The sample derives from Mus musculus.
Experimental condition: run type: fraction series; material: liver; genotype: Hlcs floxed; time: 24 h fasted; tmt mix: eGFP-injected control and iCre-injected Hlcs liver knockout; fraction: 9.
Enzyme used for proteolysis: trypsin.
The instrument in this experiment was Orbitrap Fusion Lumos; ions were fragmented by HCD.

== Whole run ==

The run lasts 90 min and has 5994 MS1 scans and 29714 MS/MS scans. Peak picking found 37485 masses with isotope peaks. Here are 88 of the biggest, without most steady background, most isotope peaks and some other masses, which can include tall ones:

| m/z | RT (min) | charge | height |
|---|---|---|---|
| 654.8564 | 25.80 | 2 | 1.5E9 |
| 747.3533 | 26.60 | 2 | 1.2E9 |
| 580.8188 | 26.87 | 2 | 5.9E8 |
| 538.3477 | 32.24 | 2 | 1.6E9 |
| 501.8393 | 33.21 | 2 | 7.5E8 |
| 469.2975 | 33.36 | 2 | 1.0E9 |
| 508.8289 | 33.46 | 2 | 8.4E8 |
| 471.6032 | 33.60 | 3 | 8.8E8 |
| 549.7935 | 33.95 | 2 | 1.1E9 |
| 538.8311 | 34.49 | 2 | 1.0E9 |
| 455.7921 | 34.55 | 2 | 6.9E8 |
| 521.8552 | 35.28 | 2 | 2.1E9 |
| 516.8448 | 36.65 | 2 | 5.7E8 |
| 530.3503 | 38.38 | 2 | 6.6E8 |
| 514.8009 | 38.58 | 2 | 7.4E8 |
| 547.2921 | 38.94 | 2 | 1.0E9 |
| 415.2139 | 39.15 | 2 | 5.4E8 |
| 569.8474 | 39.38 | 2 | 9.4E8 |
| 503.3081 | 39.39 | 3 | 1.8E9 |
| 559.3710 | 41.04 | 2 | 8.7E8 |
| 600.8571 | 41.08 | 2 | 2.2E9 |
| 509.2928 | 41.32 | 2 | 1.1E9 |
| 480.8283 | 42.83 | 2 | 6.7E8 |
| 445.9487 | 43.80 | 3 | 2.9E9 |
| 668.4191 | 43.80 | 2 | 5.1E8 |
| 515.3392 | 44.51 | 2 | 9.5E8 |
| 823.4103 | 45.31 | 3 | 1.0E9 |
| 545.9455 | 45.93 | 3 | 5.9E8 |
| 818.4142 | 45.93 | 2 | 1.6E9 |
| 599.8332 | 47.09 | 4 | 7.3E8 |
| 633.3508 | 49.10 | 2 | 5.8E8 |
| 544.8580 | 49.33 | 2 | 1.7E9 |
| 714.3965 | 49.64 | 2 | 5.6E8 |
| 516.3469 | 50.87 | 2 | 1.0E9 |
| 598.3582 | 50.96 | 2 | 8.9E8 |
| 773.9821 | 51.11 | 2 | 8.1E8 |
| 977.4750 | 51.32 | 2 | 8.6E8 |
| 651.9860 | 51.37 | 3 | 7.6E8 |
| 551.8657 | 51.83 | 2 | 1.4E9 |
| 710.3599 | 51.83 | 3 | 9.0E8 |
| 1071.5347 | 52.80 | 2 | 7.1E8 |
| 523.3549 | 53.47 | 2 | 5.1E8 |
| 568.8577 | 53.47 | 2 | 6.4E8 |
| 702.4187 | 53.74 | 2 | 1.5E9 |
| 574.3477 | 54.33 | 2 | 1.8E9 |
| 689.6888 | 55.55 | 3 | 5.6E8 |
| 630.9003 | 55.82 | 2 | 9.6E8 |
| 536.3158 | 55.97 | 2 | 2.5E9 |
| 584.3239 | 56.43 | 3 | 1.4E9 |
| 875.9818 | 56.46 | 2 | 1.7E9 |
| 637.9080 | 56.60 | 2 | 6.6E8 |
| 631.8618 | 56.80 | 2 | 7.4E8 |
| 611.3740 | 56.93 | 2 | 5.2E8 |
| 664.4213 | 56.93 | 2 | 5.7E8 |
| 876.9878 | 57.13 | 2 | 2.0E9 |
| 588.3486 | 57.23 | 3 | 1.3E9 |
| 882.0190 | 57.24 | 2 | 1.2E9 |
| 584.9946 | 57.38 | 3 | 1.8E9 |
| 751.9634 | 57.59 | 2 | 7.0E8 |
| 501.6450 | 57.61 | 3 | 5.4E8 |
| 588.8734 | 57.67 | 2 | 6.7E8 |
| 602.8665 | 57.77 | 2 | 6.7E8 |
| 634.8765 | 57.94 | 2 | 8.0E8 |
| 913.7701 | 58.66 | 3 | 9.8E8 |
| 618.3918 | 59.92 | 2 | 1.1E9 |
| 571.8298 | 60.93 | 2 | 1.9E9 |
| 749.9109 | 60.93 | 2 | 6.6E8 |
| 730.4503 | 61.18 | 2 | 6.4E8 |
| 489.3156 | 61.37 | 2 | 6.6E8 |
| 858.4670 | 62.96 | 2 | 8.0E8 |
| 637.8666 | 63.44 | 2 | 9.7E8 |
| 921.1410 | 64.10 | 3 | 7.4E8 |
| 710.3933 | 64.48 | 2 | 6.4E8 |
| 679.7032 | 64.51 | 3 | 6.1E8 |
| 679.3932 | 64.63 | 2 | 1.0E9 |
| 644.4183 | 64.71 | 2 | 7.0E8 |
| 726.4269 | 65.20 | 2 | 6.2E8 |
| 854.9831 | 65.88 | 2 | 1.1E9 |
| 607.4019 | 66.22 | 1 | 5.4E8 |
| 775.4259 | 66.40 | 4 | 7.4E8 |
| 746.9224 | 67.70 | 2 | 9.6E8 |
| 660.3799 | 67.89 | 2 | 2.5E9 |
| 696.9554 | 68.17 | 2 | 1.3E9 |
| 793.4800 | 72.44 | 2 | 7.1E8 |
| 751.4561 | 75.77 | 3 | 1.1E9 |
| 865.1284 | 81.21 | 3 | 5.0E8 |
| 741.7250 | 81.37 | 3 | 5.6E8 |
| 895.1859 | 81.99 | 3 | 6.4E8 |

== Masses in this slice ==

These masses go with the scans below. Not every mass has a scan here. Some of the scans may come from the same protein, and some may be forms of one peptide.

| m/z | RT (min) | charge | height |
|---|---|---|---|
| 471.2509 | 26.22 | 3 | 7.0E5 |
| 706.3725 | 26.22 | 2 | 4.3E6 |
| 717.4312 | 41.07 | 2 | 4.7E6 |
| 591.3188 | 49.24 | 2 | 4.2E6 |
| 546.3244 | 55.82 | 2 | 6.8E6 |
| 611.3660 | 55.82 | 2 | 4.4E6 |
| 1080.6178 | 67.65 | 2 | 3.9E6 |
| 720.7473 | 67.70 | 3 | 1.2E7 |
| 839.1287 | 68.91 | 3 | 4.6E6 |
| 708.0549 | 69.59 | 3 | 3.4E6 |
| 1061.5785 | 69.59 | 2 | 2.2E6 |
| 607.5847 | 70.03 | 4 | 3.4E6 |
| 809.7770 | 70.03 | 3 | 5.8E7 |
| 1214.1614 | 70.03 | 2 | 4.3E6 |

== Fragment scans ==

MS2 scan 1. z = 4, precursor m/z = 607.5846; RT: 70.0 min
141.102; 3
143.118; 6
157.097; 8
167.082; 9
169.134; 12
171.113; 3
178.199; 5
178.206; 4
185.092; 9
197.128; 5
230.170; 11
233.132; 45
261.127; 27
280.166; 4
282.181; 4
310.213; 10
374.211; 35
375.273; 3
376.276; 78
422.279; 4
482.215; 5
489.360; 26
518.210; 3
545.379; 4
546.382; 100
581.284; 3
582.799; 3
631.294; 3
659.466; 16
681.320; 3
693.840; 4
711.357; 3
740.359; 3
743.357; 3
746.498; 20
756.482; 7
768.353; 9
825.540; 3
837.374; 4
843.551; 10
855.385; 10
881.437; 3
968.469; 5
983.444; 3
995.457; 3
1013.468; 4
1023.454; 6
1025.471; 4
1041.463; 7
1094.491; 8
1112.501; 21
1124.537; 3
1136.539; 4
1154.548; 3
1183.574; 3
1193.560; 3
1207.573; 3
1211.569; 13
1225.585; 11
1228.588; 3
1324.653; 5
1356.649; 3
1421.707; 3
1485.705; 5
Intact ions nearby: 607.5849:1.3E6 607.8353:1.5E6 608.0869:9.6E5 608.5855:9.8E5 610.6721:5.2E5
Peak annotations:
| m/z | ion |
|---|---|
| 376.276 | y1 +K(tmt) |
| 489.360 | y2 +L |
| 546.382 | y3 +G |
| 659.466 | y4 +L |
| 746.498 | y5 +S |
| 843.551 | y6 +P |
| 422.279 | y6^2 |
| 261.127 | b2 +M(ox)L |
| 374.211 | b3 +I |
| 1228.588 | b11 |
| 1485.705 | b13 +WA |
| 743.357 | b13^2 |
| 825.540 | y6-18 |
| 197.128 | b2-64 |
| 310.213 | b3-64 |
| 1421.707 | b13-64 |
| 233.132 | a2 |
| 143.118 | internal-AV-28 |
| 157.097 | internal-PS-28 |
| 167.082 | internal-PS-18 |
| 171.113 | internal-AV |
| 185.092 | internal-PS |
| 482.215 | internal-HSWA |
| 230.170 | cleaved tag |
Shortlist:
#1 M(ox)LISSEDVLHSWAVPSLGLK(tmt): 0.99
From: Cytochrome c oxidase subunit 2 (Mtco2, P00405)

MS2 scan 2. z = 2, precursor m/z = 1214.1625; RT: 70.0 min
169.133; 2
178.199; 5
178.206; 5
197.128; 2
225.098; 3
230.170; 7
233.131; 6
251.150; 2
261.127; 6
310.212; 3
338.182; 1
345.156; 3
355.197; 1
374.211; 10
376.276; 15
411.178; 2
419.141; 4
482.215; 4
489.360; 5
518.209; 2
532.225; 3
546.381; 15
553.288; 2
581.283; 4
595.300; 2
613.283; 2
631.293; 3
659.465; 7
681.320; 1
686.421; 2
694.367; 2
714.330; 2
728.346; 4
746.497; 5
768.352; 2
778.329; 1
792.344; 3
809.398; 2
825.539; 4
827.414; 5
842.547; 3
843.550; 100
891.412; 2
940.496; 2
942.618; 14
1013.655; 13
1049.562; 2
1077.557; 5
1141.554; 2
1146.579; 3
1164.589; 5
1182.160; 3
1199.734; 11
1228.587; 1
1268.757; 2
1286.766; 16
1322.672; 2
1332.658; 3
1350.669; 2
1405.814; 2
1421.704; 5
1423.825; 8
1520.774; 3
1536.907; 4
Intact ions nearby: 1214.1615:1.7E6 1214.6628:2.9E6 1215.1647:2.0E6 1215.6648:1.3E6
Same neutral mass as scan 1, in a different charge state and at about the same time. Shared peaks include scan 1's b3, b11, y1, y2, y3, y4, y5 and y6.
Peak annotations:
| m/z | ion |
|---|---|
| 376.276 | y1 +K(tmt) |
| 489.360 | y2 +L |
| 546.381 | y3 +G |
| 659.465 | y4 +L |
| 746.497 | y5 +S |
| 843.550 | y6 +P |
| 942.618 | y7 +V |
| 1013.655 | y8 +A |
| 1199.734 | y9 +W |
| 1286.766 | y10 +S |
| 1423.825 | y11 +H |
| 1536.907 | y12 +L |
| 261.127 | b2 +M(ox)L |
| 374.211 | b3 +I |
| 792.344 | b7 |
| 891.412 | b8 +V |
| 1141.554 | b10 +LH |
| 1228.587 | b11 +S |
| 825.539 | y6-18 |
| 1268.757 | y10-18 |
| 1405.814 | y11-18 |
| 197.128 | b2-64 |
| 310.212 | b3-64 |
| 728.346 | b7-64 |
| 827.414 | b8-64 |
| 940.496 | b9-64 |
| 1077.557 | b10-64 |
| 1164.589 | b11-64 |
| 1350.669 | b12-64 |
| 1421.704 | b13-64 |
| 1520.774 | b14-64 |
| 233.131 | a2 |
| 1182.160 | precursor-64^2 |
| 225.098 | internal-HS |
| 251.150 | internal-LH |
| 338.182 | internal-LHS |
| 345.156 | internal-SWA |
| 355.197 | internal-AVPS |
| 411.178 | internal-HSW |
| 419.141 | internal-SSED |
| 482.215 | internal-HSWA |
| 230.170 | cleaved tag |
Shortlist:
#1 M(ox)LISSEDVLHSWAVPSLGLK(tmt): 0.99
From: Cytochrome c oxidase subunit 2 (Mtco2, P00405)

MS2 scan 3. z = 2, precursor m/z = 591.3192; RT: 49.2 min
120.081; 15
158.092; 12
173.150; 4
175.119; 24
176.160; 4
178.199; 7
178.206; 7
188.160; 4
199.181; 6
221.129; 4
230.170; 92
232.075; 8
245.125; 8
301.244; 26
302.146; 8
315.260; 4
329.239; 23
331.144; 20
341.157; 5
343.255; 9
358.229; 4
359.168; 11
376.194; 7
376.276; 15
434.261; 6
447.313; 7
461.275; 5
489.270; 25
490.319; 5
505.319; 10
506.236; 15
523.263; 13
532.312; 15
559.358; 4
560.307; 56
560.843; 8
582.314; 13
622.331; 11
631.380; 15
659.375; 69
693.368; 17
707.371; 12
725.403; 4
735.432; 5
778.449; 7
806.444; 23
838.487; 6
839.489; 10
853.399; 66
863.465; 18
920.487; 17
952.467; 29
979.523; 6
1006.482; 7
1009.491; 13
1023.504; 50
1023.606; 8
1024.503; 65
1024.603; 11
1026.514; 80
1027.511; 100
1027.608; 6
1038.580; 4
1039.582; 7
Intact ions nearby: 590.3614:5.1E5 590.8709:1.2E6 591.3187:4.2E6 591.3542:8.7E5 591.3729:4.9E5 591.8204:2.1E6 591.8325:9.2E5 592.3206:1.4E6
Peak annotations:
| m/z | ion |
|---|---|
| 175.119 | y1 +R |
| 376.194 | y4 +GGS |
| 523.263 | y5 +F |
| 622.331 | y6 +V |
| 693.368 | y7 +A |
| 853.399 | y8 +C(cam) |
| 329.239 | b1 +(tmt)-V |
| 489.270 | b2 +C(cam) |
| 560.307 | b3 +A |
| 659.375 | b4 +V |
| 806.444 | b5 +F |
| 863.465 | b6 +G |
| 920.487 | b7 +G |
| 158.092 | y1-17 |
| 245.125 | y2-17 |
| 302.146 | y3-17 |
| 359.168 | y4-17 |
| 506.236 | y5-17 |
| 301.244 | a1 |
| 461.275 | a2 |
| 532.312 | a3 |
| 631.380 | a4 |
| 778.449 | a5 |
| 582.314 | precursor-18^2 |
| 232.075 | internal-C(cam)A |
| 331.144 | internal-C(cam)AV |
| 120.081 | imm(F) |
| 230.170 | cleaved tag |
Shortlist:
#1 (tmt)-VC(cam)AVFGGSR: 0.99
From: 3-oxoacyl-[acyl-carrier-protein] reductase (Cbr4, Q91VT4)

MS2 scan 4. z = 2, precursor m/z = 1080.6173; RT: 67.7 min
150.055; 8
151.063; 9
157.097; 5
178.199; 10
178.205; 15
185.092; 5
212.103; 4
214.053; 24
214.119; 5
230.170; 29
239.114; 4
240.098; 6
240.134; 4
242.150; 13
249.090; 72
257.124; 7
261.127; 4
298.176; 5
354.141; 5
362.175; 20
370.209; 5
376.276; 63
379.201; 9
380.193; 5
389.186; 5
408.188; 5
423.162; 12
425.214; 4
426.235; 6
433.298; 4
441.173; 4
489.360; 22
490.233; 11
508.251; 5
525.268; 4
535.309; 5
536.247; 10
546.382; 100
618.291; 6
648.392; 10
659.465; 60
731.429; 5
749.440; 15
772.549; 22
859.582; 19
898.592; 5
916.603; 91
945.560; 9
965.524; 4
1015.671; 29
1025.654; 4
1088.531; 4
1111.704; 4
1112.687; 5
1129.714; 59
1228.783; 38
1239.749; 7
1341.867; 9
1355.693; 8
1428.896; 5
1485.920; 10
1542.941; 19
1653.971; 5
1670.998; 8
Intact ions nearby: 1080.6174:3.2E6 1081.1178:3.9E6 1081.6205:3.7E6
Peak annotations:
| m/z | ion |
|---|---|
| 376.276 | y1 +K(tmt) |
| 489.360 | y2 +L |
| 546.382 | y3 +G |
| 659.465 | y4 +I |
| 772.549 | y5 +I |
| 859.582 | y6 +S |
| 916.603 | y7 +G |
| 1015.671 | y8 +V |
| 1129.714 | y9 +N |
| 1228.783 | y10 +V |
| 1341.867 | y11 +I |
| 1428.896 | y12 +S |
| 1485.920 | y13 +G |
| 1542.941 | y14 +G |
| 1670.998 | y15 +Q |
| 249.090 | b2 +TM(ox) |
| 362.175 | b3 +I |
| 490.233 | b4 +Q |
| 618.291 | b5 +Q |
| 898.592 | y7-18 |
| 1111.704 | y9-18 |
| 1112.687 | y9-17 |
| 1653.971 | y15-17 |
| 185.092 | b2-64 |
| 298.176 | b3-64 |
| 426.235 | b4-64 |
| 157.097 | internal-VG |
| 214.119 | internal-VN |
| 242.150 | internal-IQ |
| 257.124 | internal-QQ |
| 261.127 | internal-M(ox)I |
| 370.209 | internal-IQQ |
| 389.186 | internal-M(ox)IQ |
| 230.170 | cleaved tag |
Shortlist:
#1 TM(ox)IQQGGSIVNVGSIIGLK(tmt): 0.99
From: 3-oxoacyl-[acyl-carrier-protein] reductase (Cbr4, Q91VT4)

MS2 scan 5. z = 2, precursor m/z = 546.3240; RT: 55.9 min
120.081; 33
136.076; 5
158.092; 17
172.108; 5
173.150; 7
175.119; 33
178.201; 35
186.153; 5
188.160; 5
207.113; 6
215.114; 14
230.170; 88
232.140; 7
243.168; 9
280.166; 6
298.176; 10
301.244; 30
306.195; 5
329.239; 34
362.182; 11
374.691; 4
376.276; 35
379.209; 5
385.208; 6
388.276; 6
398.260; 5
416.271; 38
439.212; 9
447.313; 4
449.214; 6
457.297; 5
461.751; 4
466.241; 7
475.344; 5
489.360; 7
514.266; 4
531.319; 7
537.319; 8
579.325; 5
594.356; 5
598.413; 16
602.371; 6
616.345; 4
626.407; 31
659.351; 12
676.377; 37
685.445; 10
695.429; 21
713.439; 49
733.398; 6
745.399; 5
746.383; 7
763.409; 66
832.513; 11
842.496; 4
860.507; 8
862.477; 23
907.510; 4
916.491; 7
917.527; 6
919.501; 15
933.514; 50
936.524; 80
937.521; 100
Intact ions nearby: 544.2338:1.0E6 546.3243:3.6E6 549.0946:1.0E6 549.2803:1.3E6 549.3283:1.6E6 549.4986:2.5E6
Peak annotations:
| m/z | ion |
|---|---|
| 175.119 | y1 +R |
| 232.140 | y2 +G |
| 379.209 | y3 +F |
| 466.241 | y4 +S |
| 579.325 | y5 +L |
| 676.377 | y6 +P |
| 763.409 | y7 +S |
| 329.239 | b1 +(tmt)-V |
| 416.271 | b2 +S |
| 626.407 | b4 +PL |
| 713.439 | b5 +S |
| 860.507 | b6 +F |
| 917.527 | b7 +G |
| 158.092 | y1-17 |
| 215.114 | y2-17 |
| 362.182 | y3-17 |
| 449.214 | y4-17 |
| 659.351 | y6-17 |
| 745.399 | y7-18 |
| 746.383 | y7-17 |
| 398.260 | b2-18 |
| 695.429 | b5-18 |
| 842.496 | b6-18 |
| 301.244 | a1 |
| 388.276 | a2 |
| 598.413 | a4 |
| 685.445 | a5 |
| 832.513 | a6 |
| 537.319 | precursor-18^2 |
| 280.166 | internal-SPL-18 |
| 298.176 | internal-SPL |
| 385.208 | internal-SPLS |
| 120.081 | imm(F) |
| 230.170 | cleaved tag |
Shortlist:
#1 (tmt)-VSPLSFGR: 0.99
From: Caveolae-associated protein 2 (Cavin2, Q63918)

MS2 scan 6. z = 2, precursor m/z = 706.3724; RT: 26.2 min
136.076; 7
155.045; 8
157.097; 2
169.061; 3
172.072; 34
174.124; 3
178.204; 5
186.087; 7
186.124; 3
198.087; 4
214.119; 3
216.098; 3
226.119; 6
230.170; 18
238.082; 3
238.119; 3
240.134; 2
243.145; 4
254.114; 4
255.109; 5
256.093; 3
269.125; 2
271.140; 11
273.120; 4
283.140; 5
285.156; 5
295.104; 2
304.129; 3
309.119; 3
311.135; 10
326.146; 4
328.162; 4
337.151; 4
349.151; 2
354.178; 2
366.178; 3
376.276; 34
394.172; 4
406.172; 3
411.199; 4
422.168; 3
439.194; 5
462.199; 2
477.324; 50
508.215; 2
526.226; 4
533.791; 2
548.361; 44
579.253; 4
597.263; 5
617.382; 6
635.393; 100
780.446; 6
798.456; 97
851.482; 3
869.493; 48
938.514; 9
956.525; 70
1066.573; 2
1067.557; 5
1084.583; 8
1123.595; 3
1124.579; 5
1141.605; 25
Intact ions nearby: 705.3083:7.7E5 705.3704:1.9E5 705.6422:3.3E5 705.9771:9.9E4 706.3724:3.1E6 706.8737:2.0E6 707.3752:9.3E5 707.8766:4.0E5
Peak annotations:
| m/z | ion |
|---|---|
| 376.276 | y1 +K(tmt) |
| 477.324 | y2 +T |
| 548.361 | y3 +A |
| 635.393 | y4 +S |
| 798.456 | y5 +Y |
| 869.493 | y6 +A |
| 956.525 | y7 +S |
| 1084.583 | y8 +Q |
| 1141.605 | y9 +G |
| 172.072 | b2 +GN |
| 271.140 | b3 +V |
| 328.162 | b4 +G |
| 617.382 | y4-18 |
| 780.446 | y5-18 |
| 851.482 | y6-18 |
| 938.514 | y7-18 |
| 1066.573 | y8-18 |
| 1067.557 | y8-17 |
| 533.791 | y8-18^2 |
| 1123.595 | y9-18 |
| 1124.579 | y9-17 |
| 155.045 | b2-17 |
| 254.114 | b3-17 |
| 311.135 | b4-17 |
| 439.194 | b5-17 |
| 526.226 | b6-17 |
| 597.263 | b7-17 |
| 243.145 | a3 |
| 157.097 | internal-VG |
| 186.087 | internal-GQ |
| 186.124 | internal-NV-28 |
| 198.087 | internal-QS-18 |
| 214.119 | internal-NV |
| 216.098 | internal-QS |
| 255.109 | internal-GQS-18 |
| 273.120 | internal-GQS |
| 285.156 | internal-VGQ |
| 136.076 | imm(Y) |
| 230.170 | cleaved tag |
Shortlist:
#1 GNVGQSAYSATK(tmt): 0.99
From: 3-oxoacyl-[acyl-carrier-protein] reductase (Cbr4, Q91VT4)

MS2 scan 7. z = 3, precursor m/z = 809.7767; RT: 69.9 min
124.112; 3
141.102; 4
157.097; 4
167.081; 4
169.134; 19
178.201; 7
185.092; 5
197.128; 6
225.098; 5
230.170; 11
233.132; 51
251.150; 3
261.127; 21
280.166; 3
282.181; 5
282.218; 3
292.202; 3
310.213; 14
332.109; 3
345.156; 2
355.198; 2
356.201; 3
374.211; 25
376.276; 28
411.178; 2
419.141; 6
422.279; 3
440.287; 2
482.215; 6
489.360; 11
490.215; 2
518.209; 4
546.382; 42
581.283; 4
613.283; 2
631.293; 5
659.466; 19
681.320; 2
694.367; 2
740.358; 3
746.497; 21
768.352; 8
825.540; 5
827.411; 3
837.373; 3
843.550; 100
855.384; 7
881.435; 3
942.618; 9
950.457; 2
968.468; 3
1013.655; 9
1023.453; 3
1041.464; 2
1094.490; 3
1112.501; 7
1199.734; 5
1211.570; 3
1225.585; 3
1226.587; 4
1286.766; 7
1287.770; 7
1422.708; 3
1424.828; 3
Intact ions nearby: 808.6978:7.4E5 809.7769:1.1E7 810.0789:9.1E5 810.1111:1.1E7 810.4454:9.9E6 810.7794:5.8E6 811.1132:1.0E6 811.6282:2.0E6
Same neutral mass as scan 1, at another charge and at about the same time. The peaks in common include that scan's b3, y1, y2, y3, y4, y5, y6 and y6^2.
Peak annotations:
| m/z | ion |
|---|---|
| 376.276 | y1 +K(tmt) |
| 489.360 | y2 +L |
| 546.382 | y3 +G |
| 659.466 | y4 +L |
| 746.497 | y5 +S |
| 843.550 | y6 +P |
| 422.279 | y6^2 |
| 942.618 | y7 +V |
| 1013.655 | y8 +A |
| 1199.734 | y9 +W |
| 1286.766 | y10 +S |
| 261.127 | b2 +M(ox)L |
| 374.211 | b3 +I |
| 825.540 | y6-18 |
| 197.128 | b2-64 |
| 310.213 | b3-64 |
| 356.201 | b3-18 |
| 827.411 | b8-64 |
| 233.132 | a2 |
| 157.097 | internal-PS-28 |
| 167.081 | internal-PS-18 |
| 185.092 | internal-PS |
| 225.098 | internal-HS |
| 251.150 | internal-LH |
| 332.109 | internal-SED |
| 345.156 | internal-SWA |
| 355.198 | internal-AVPS |
| 411.178 | internal-HSW |
| 419.141 | internal-SSED |
| 482.215 | internal-HSWA |
| 230.170 | cleaved tag |
| 1287.770 | y10 13C |
Shortlist:
#1 M(ox)LISSEDVLHSWAVPSLGLK(tmt): 0.99
From: Cytochrome c oxidase subunit 2 (Mtco2, P00405)

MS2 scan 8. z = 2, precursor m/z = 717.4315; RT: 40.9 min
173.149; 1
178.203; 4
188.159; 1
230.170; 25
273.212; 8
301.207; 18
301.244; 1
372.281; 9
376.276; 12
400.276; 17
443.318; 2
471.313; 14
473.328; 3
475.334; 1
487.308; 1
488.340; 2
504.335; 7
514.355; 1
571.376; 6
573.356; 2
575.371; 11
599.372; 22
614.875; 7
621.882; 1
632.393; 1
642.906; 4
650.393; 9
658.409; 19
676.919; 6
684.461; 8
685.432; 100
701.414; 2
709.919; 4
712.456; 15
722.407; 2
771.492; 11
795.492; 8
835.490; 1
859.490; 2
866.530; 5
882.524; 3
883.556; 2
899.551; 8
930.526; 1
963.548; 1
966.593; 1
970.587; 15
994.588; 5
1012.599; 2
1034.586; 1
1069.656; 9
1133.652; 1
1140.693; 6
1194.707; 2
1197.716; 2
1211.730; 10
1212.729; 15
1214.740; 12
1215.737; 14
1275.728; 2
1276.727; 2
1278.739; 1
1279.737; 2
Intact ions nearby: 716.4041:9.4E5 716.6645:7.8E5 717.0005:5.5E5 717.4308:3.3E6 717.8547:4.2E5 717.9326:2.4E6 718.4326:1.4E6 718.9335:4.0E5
Peak annotations:
| m/z | ion |
|---|---|
| 376.276 | y1 +K(tmt) |
| 504.335 | y2 +Q |
| 575.371 | y3 +A |
| 722.407 | y4 +M(ox) |
| 835.490 | y5 +L |
| 963.548 | y6 +Q |
| 1034.586 | y7 +A |
| 1133.652 | y8 +V |
| 301.207 | b1 +(tmt)-A |
| 400.276 | b2 +V |
| 471.313 | b3 +A |
| 599.372 | b4 +Q |
| 712.456 | b5 +L |
| 859.490 | b6 +M(ox) |
| 930.526 | b7 +A |
| 487.308 | y2-17 |
| 658.409 | y4-64 |
| 771.492 | y5-64 |
| 899.551 | y6-64 |
| 970.587 | y7-64 |
| 1069.656 | y8-64 |
| 795.492 | b6-64 |
| 866.530 | b7-64 |
| 994.588 | b8-64 |
| 273.212 | a1 |
| 372.281 | a2 |
| 443.318 | a3 |
| 571.376 | a4 |
| 684.461 | a5 |
| 685.432 | precursor-64^2 |
| 230.170 | cleaved tag |
Shortlist:
#1 (tmt)-AVAQLM(ox)AQK(tmt): 0.99
From: 3-oxoacyl-[acyl-carrier-protein] reductase (Cbr4, Q91VT4)

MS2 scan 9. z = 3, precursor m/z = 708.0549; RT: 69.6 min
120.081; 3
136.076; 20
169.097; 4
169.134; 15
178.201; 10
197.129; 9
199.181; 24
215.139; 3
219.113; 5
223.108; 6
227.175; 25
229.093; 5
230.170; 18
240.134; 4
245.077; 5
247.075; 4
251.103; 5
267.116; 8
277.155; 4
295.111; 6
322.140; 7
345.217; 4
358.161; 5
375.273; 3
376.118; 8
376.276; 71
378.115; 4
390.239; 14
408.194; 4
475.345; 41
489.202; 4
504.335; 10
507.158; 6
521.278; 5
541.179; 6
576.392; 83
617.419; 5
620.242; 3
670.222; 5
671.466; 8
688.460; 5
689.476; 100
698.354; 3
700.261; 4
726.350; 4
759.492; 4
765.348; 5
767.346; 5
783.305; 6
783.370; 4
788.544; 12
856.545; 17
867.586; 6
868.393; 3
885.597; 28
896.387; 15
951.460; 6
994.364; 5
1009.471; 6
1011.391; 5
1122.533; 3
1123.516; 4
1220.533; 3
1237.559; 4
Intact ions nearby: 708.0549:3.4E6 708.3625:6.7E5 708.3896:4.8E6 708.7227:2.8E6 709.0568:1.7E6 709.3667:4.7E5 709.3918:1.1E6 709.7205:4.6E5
Peak annotations:
| m/z | ion |
|---|---|
| 376.276 | y1 +K(tmt) |
| 475.345 | y2 +V |
| 576.392 | y3 +T |
| 689.476 | y4 +L |
| 788.544 | y5 +V |
| 885.597 | y6 +P |
| 227.175 | b2 +IL |
| 390.239 | b3 +Y |
| 521.278 | b4 +M |
| 767.346 | b6 +MD |
| 896.387 | b7 +E |
| 1009.471 | b8 +I |
| 1123.516 | b9 +N |
| 1237.559 | b10 +N |
| 671.466 | y4-18 |
| 867.586 | y6-18 |
| 1220.533 | b10-17 |
| 199.181 | a2 |
| 868.393 | a7 |
| 169.134 | internal-PV-28 |
| 197.129 | internal-PV |
| 215.139 | internal-LT |
| 229.093 | internal-NN |
| 245.077 | internal-DE |
| 247.075 | internal-MD |
| 267.116 | internal-YM-28 |
| 277.155 | internal-LY |
| 295.111 | internal-YM |
| 358.161 | internal-DEI |
| 376.118 | internal-MDE |
| 378.115 | internal-MMD |
| 408.194 | internal-LYM |
| 489.202 | internal-MDEI |
| 507.158 | internal-MMDE |
| 541.179 | internal-YMMD |
| 136.076 | imm(Y) |
| 230.170 | cleaved tag |
Shortlist:
#1 ILYMMDEINNPVLTVK(tmt): 0.99
From: Cytochrome c oxidase subunit 2 (Mtco2, P00405)

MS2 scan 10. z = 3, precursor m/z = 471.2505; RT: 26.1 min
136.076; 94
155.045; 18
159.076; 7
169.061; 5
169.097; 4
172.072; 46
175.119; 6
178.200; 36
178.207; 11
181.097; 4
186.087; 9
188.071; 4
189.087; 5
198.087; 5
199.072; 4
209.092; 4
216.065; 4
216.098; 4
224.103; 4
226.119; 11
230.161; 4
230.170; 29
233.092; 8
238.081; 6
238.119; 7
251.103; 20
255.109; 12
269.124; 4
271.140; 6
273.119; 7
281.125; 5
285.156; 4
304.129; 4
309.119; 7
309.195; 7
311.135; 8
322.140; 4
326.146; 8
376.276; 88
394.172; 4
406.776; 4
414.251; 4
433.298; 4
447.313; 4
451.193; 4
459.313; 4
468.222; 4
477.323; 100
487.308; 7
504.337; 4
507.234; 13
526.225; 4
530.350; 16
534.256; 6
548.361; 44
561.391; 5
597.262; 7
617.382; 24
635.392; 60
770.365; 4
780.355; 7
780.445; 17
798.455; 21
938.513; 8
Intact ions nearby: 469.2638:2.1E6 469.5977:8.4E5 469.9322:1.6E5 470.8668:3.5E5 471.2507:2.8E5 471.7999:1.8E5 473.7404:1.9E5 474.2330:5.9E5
Same neutral mass as scan 6, at another charge and at about the same time. The peaks in common include that scan's b2, b3, y1, y2, y3, y4 and y5.
Peak annotations:
| m/z | ion |
|---|---|
| 376.276 | y1 +K(tmt) |
| 477.323 | y2 +T |
| 548.361 | y3 +A |
| 635.392 | y4 +S |
| 798.455 | y5 +Y |
| 172.072 | b2 +GN |
| 271.140 | b3 +V |
| 459.313 | y2-18 |
| 230.161 | y2-18^2 |
| 530.350 | y3-18 |
| 617.382 | y4-18 |
| 309.195 | y4-18^2 |
| 780.445 | y5-18 |
| 938.513 | y7-18 |
| 155.045 | b2-17 |
| 311.135 | b4-17 |
| 526.225 | b6-17 |
| 597.262 | b7-17 |
| 159.076 | internal-SA |
| 186.087 | internal-GQ |
| 198.087 | internal-QS-18 |
| 216.098 | internal-QS |
| 233.092 | internal-YS-18 |
| 251.103 | internal-YS |
| 255.109 | internal-GQS-18 |
| 273.119 | internal-GQS |
| 285.156 | internal-VGQ |
| 304.129 | internal-SAY-18 |
| 322.140 | internal-SAY |
| 136.076 | imm(Y) |
| 230.170 | cleaved tag |
Shortlist:
#1 GNVGQSAYSATK(tmt): 0.99
From: 3-oxoacyl-[acyl-carrier-protein] reductase (Cbr4, Q91VT4)

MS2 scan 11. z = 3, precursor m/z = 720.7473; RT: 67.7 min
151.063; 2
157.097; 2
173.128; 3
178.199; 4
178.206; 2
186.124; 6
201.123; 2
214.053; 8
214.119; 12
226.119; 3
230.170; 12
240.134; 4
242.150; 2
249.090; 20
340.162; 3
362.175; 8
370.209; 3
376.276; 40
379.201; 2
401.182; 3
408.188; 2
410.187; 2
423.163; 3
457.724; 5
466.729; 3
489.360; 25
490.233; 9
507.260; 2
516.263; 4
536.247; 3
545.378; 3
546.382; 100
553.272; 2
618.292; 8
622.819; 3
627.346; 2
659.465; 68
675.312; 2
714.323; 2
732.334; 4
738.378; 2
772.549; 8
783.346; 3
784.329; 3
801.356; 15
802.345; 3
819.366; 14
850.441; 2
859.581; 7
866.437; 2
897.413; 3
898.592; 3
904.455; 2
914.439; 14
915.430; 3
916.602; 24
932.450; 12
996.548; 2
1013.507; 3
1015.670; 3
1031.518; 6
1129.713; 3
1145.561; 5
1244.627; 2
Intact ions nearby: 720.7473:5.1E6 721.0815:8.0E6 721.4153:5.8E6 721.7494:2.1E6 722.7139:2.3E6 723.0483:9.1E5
The same neutral mass as scan 4, in a different charge state and at about the same time. Recurring here: that scan's y2, y3, y4, y5, y6, y7, y8 and y9.
Peak annotations:
| m/z | ion |
|---|---|
| 376.276 | y1 +K(tmt) |
| 489.360 | y2 +L |
| 546.382 | y3 +G |
| 659.465 | y4 +I |
| 772.549 | y5 +I |
| 859.581 | y6 +S |
| 916.602 | y7 +G |
| 1015.670 | y8 +V |
| 1129.713 | y9 +N |
| 249.090 | b2 +TM(ox) |
| 362.175 | b3 +I |
| 490.233 | b4 +Q |
| 618.292 | b5 +Q |
| 675.312 | b6 +G |
| 732.334 | b7 +G |
| 819.366 | b8 +S |
| 932.450 | b9 +I |
| 1031.518 | b10 +V |
| 1145.561 | b11 +N |
| 1244.627 | b12 +V |
| 898.592 | y7-18 |
| 714.323 | b7-18 |
| 801.356 | b8-18 |
| 802.345 | b8-17 |
| 914.439 | b9-18 |
| 915.430 | b9-17 |
| 1013.507 | b10-18 |
| 904.455 | a9 |
| 157.097 | internal-VG |
| 173.128 | internal-SI-28 |
| 186.124 | internal-VN-28 |
| 201.123 | internal-SI |
| 214.119 | internal-VN |
| 242.150 | internal-IQ |
| 370.209 | internal-IQQ |
| 230.170 | cleaved tag |
Shortlist:
#1 TM(ox)IQQGGSIVNVGSIIGLK(tmt): 0.99
From: 3-oxoacyl-[acyl-carrier-protein] reductase (Cbr4, Q91VT4)

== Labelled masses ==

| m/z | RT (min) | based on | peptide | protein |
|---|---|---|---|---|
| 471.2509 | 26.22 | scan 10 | GNVGQSAYSATK(tmt) | Cbr4 |
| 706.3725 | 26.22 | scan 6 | GNVGQSAYSATK(tmt) | Cbr4 |
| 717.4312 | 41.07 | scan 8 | (tmt)-AVAQLM(ox)AQK(tmt) | Cbr4 |
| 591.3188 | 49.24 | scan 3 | (tmt)-VC(cam)AVFGGSR | Cbr4 |
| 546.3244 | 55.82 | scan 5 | (tmt)-VSPLSFGR | Cavin2 |
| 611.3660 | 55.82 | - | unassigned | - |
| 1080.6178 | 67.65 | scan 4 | TM(ox)IQQGGSIVNVGSIIGLK(tmt) | Cbr4 |
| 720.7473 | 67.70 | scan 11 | TM(ox)IQQGGSIVNVGSIIGLK(tmt) | Cbr4 |
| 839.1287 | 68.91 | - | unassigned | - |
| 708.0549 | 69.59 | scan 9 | ILYMMDEINNPVLTVK(tmt) | Mtco2 |
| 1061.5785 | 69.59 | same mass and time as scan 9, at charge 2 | ILYMMDEINNPVLTVK(tmt) | Mtco2 |
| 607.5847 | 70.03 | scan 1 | M(ox)LISSEDVLHSWAVPSLGLK(tmt) | Mtco2 |
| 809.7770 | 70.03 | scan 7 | M(ox)LISSEDVLHSWAVPSLGLK(tmt) | Mtco2 |
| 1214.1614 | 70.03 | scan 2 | M(ox)LISSEDVLHSWAVPSLGLK(tmt) | Mtco2 |

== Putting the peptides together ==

- Scans 1, 2, 7 and 9: 2 peptides of Cytochrome c oxidase subunit 2 (Mtco2, P00405). These scans cover residues 83-98 and 152-171 of its 227 residues.
- Scans 3, 4, 6, 8, 10 and 11: 4 peptides of 3-oxoacyl-[acyl-carrier-protein] reductase (Cbr4, Q91VT4). These scans cover residues 4-12, 17-25 and 121-151 of its 236 residues.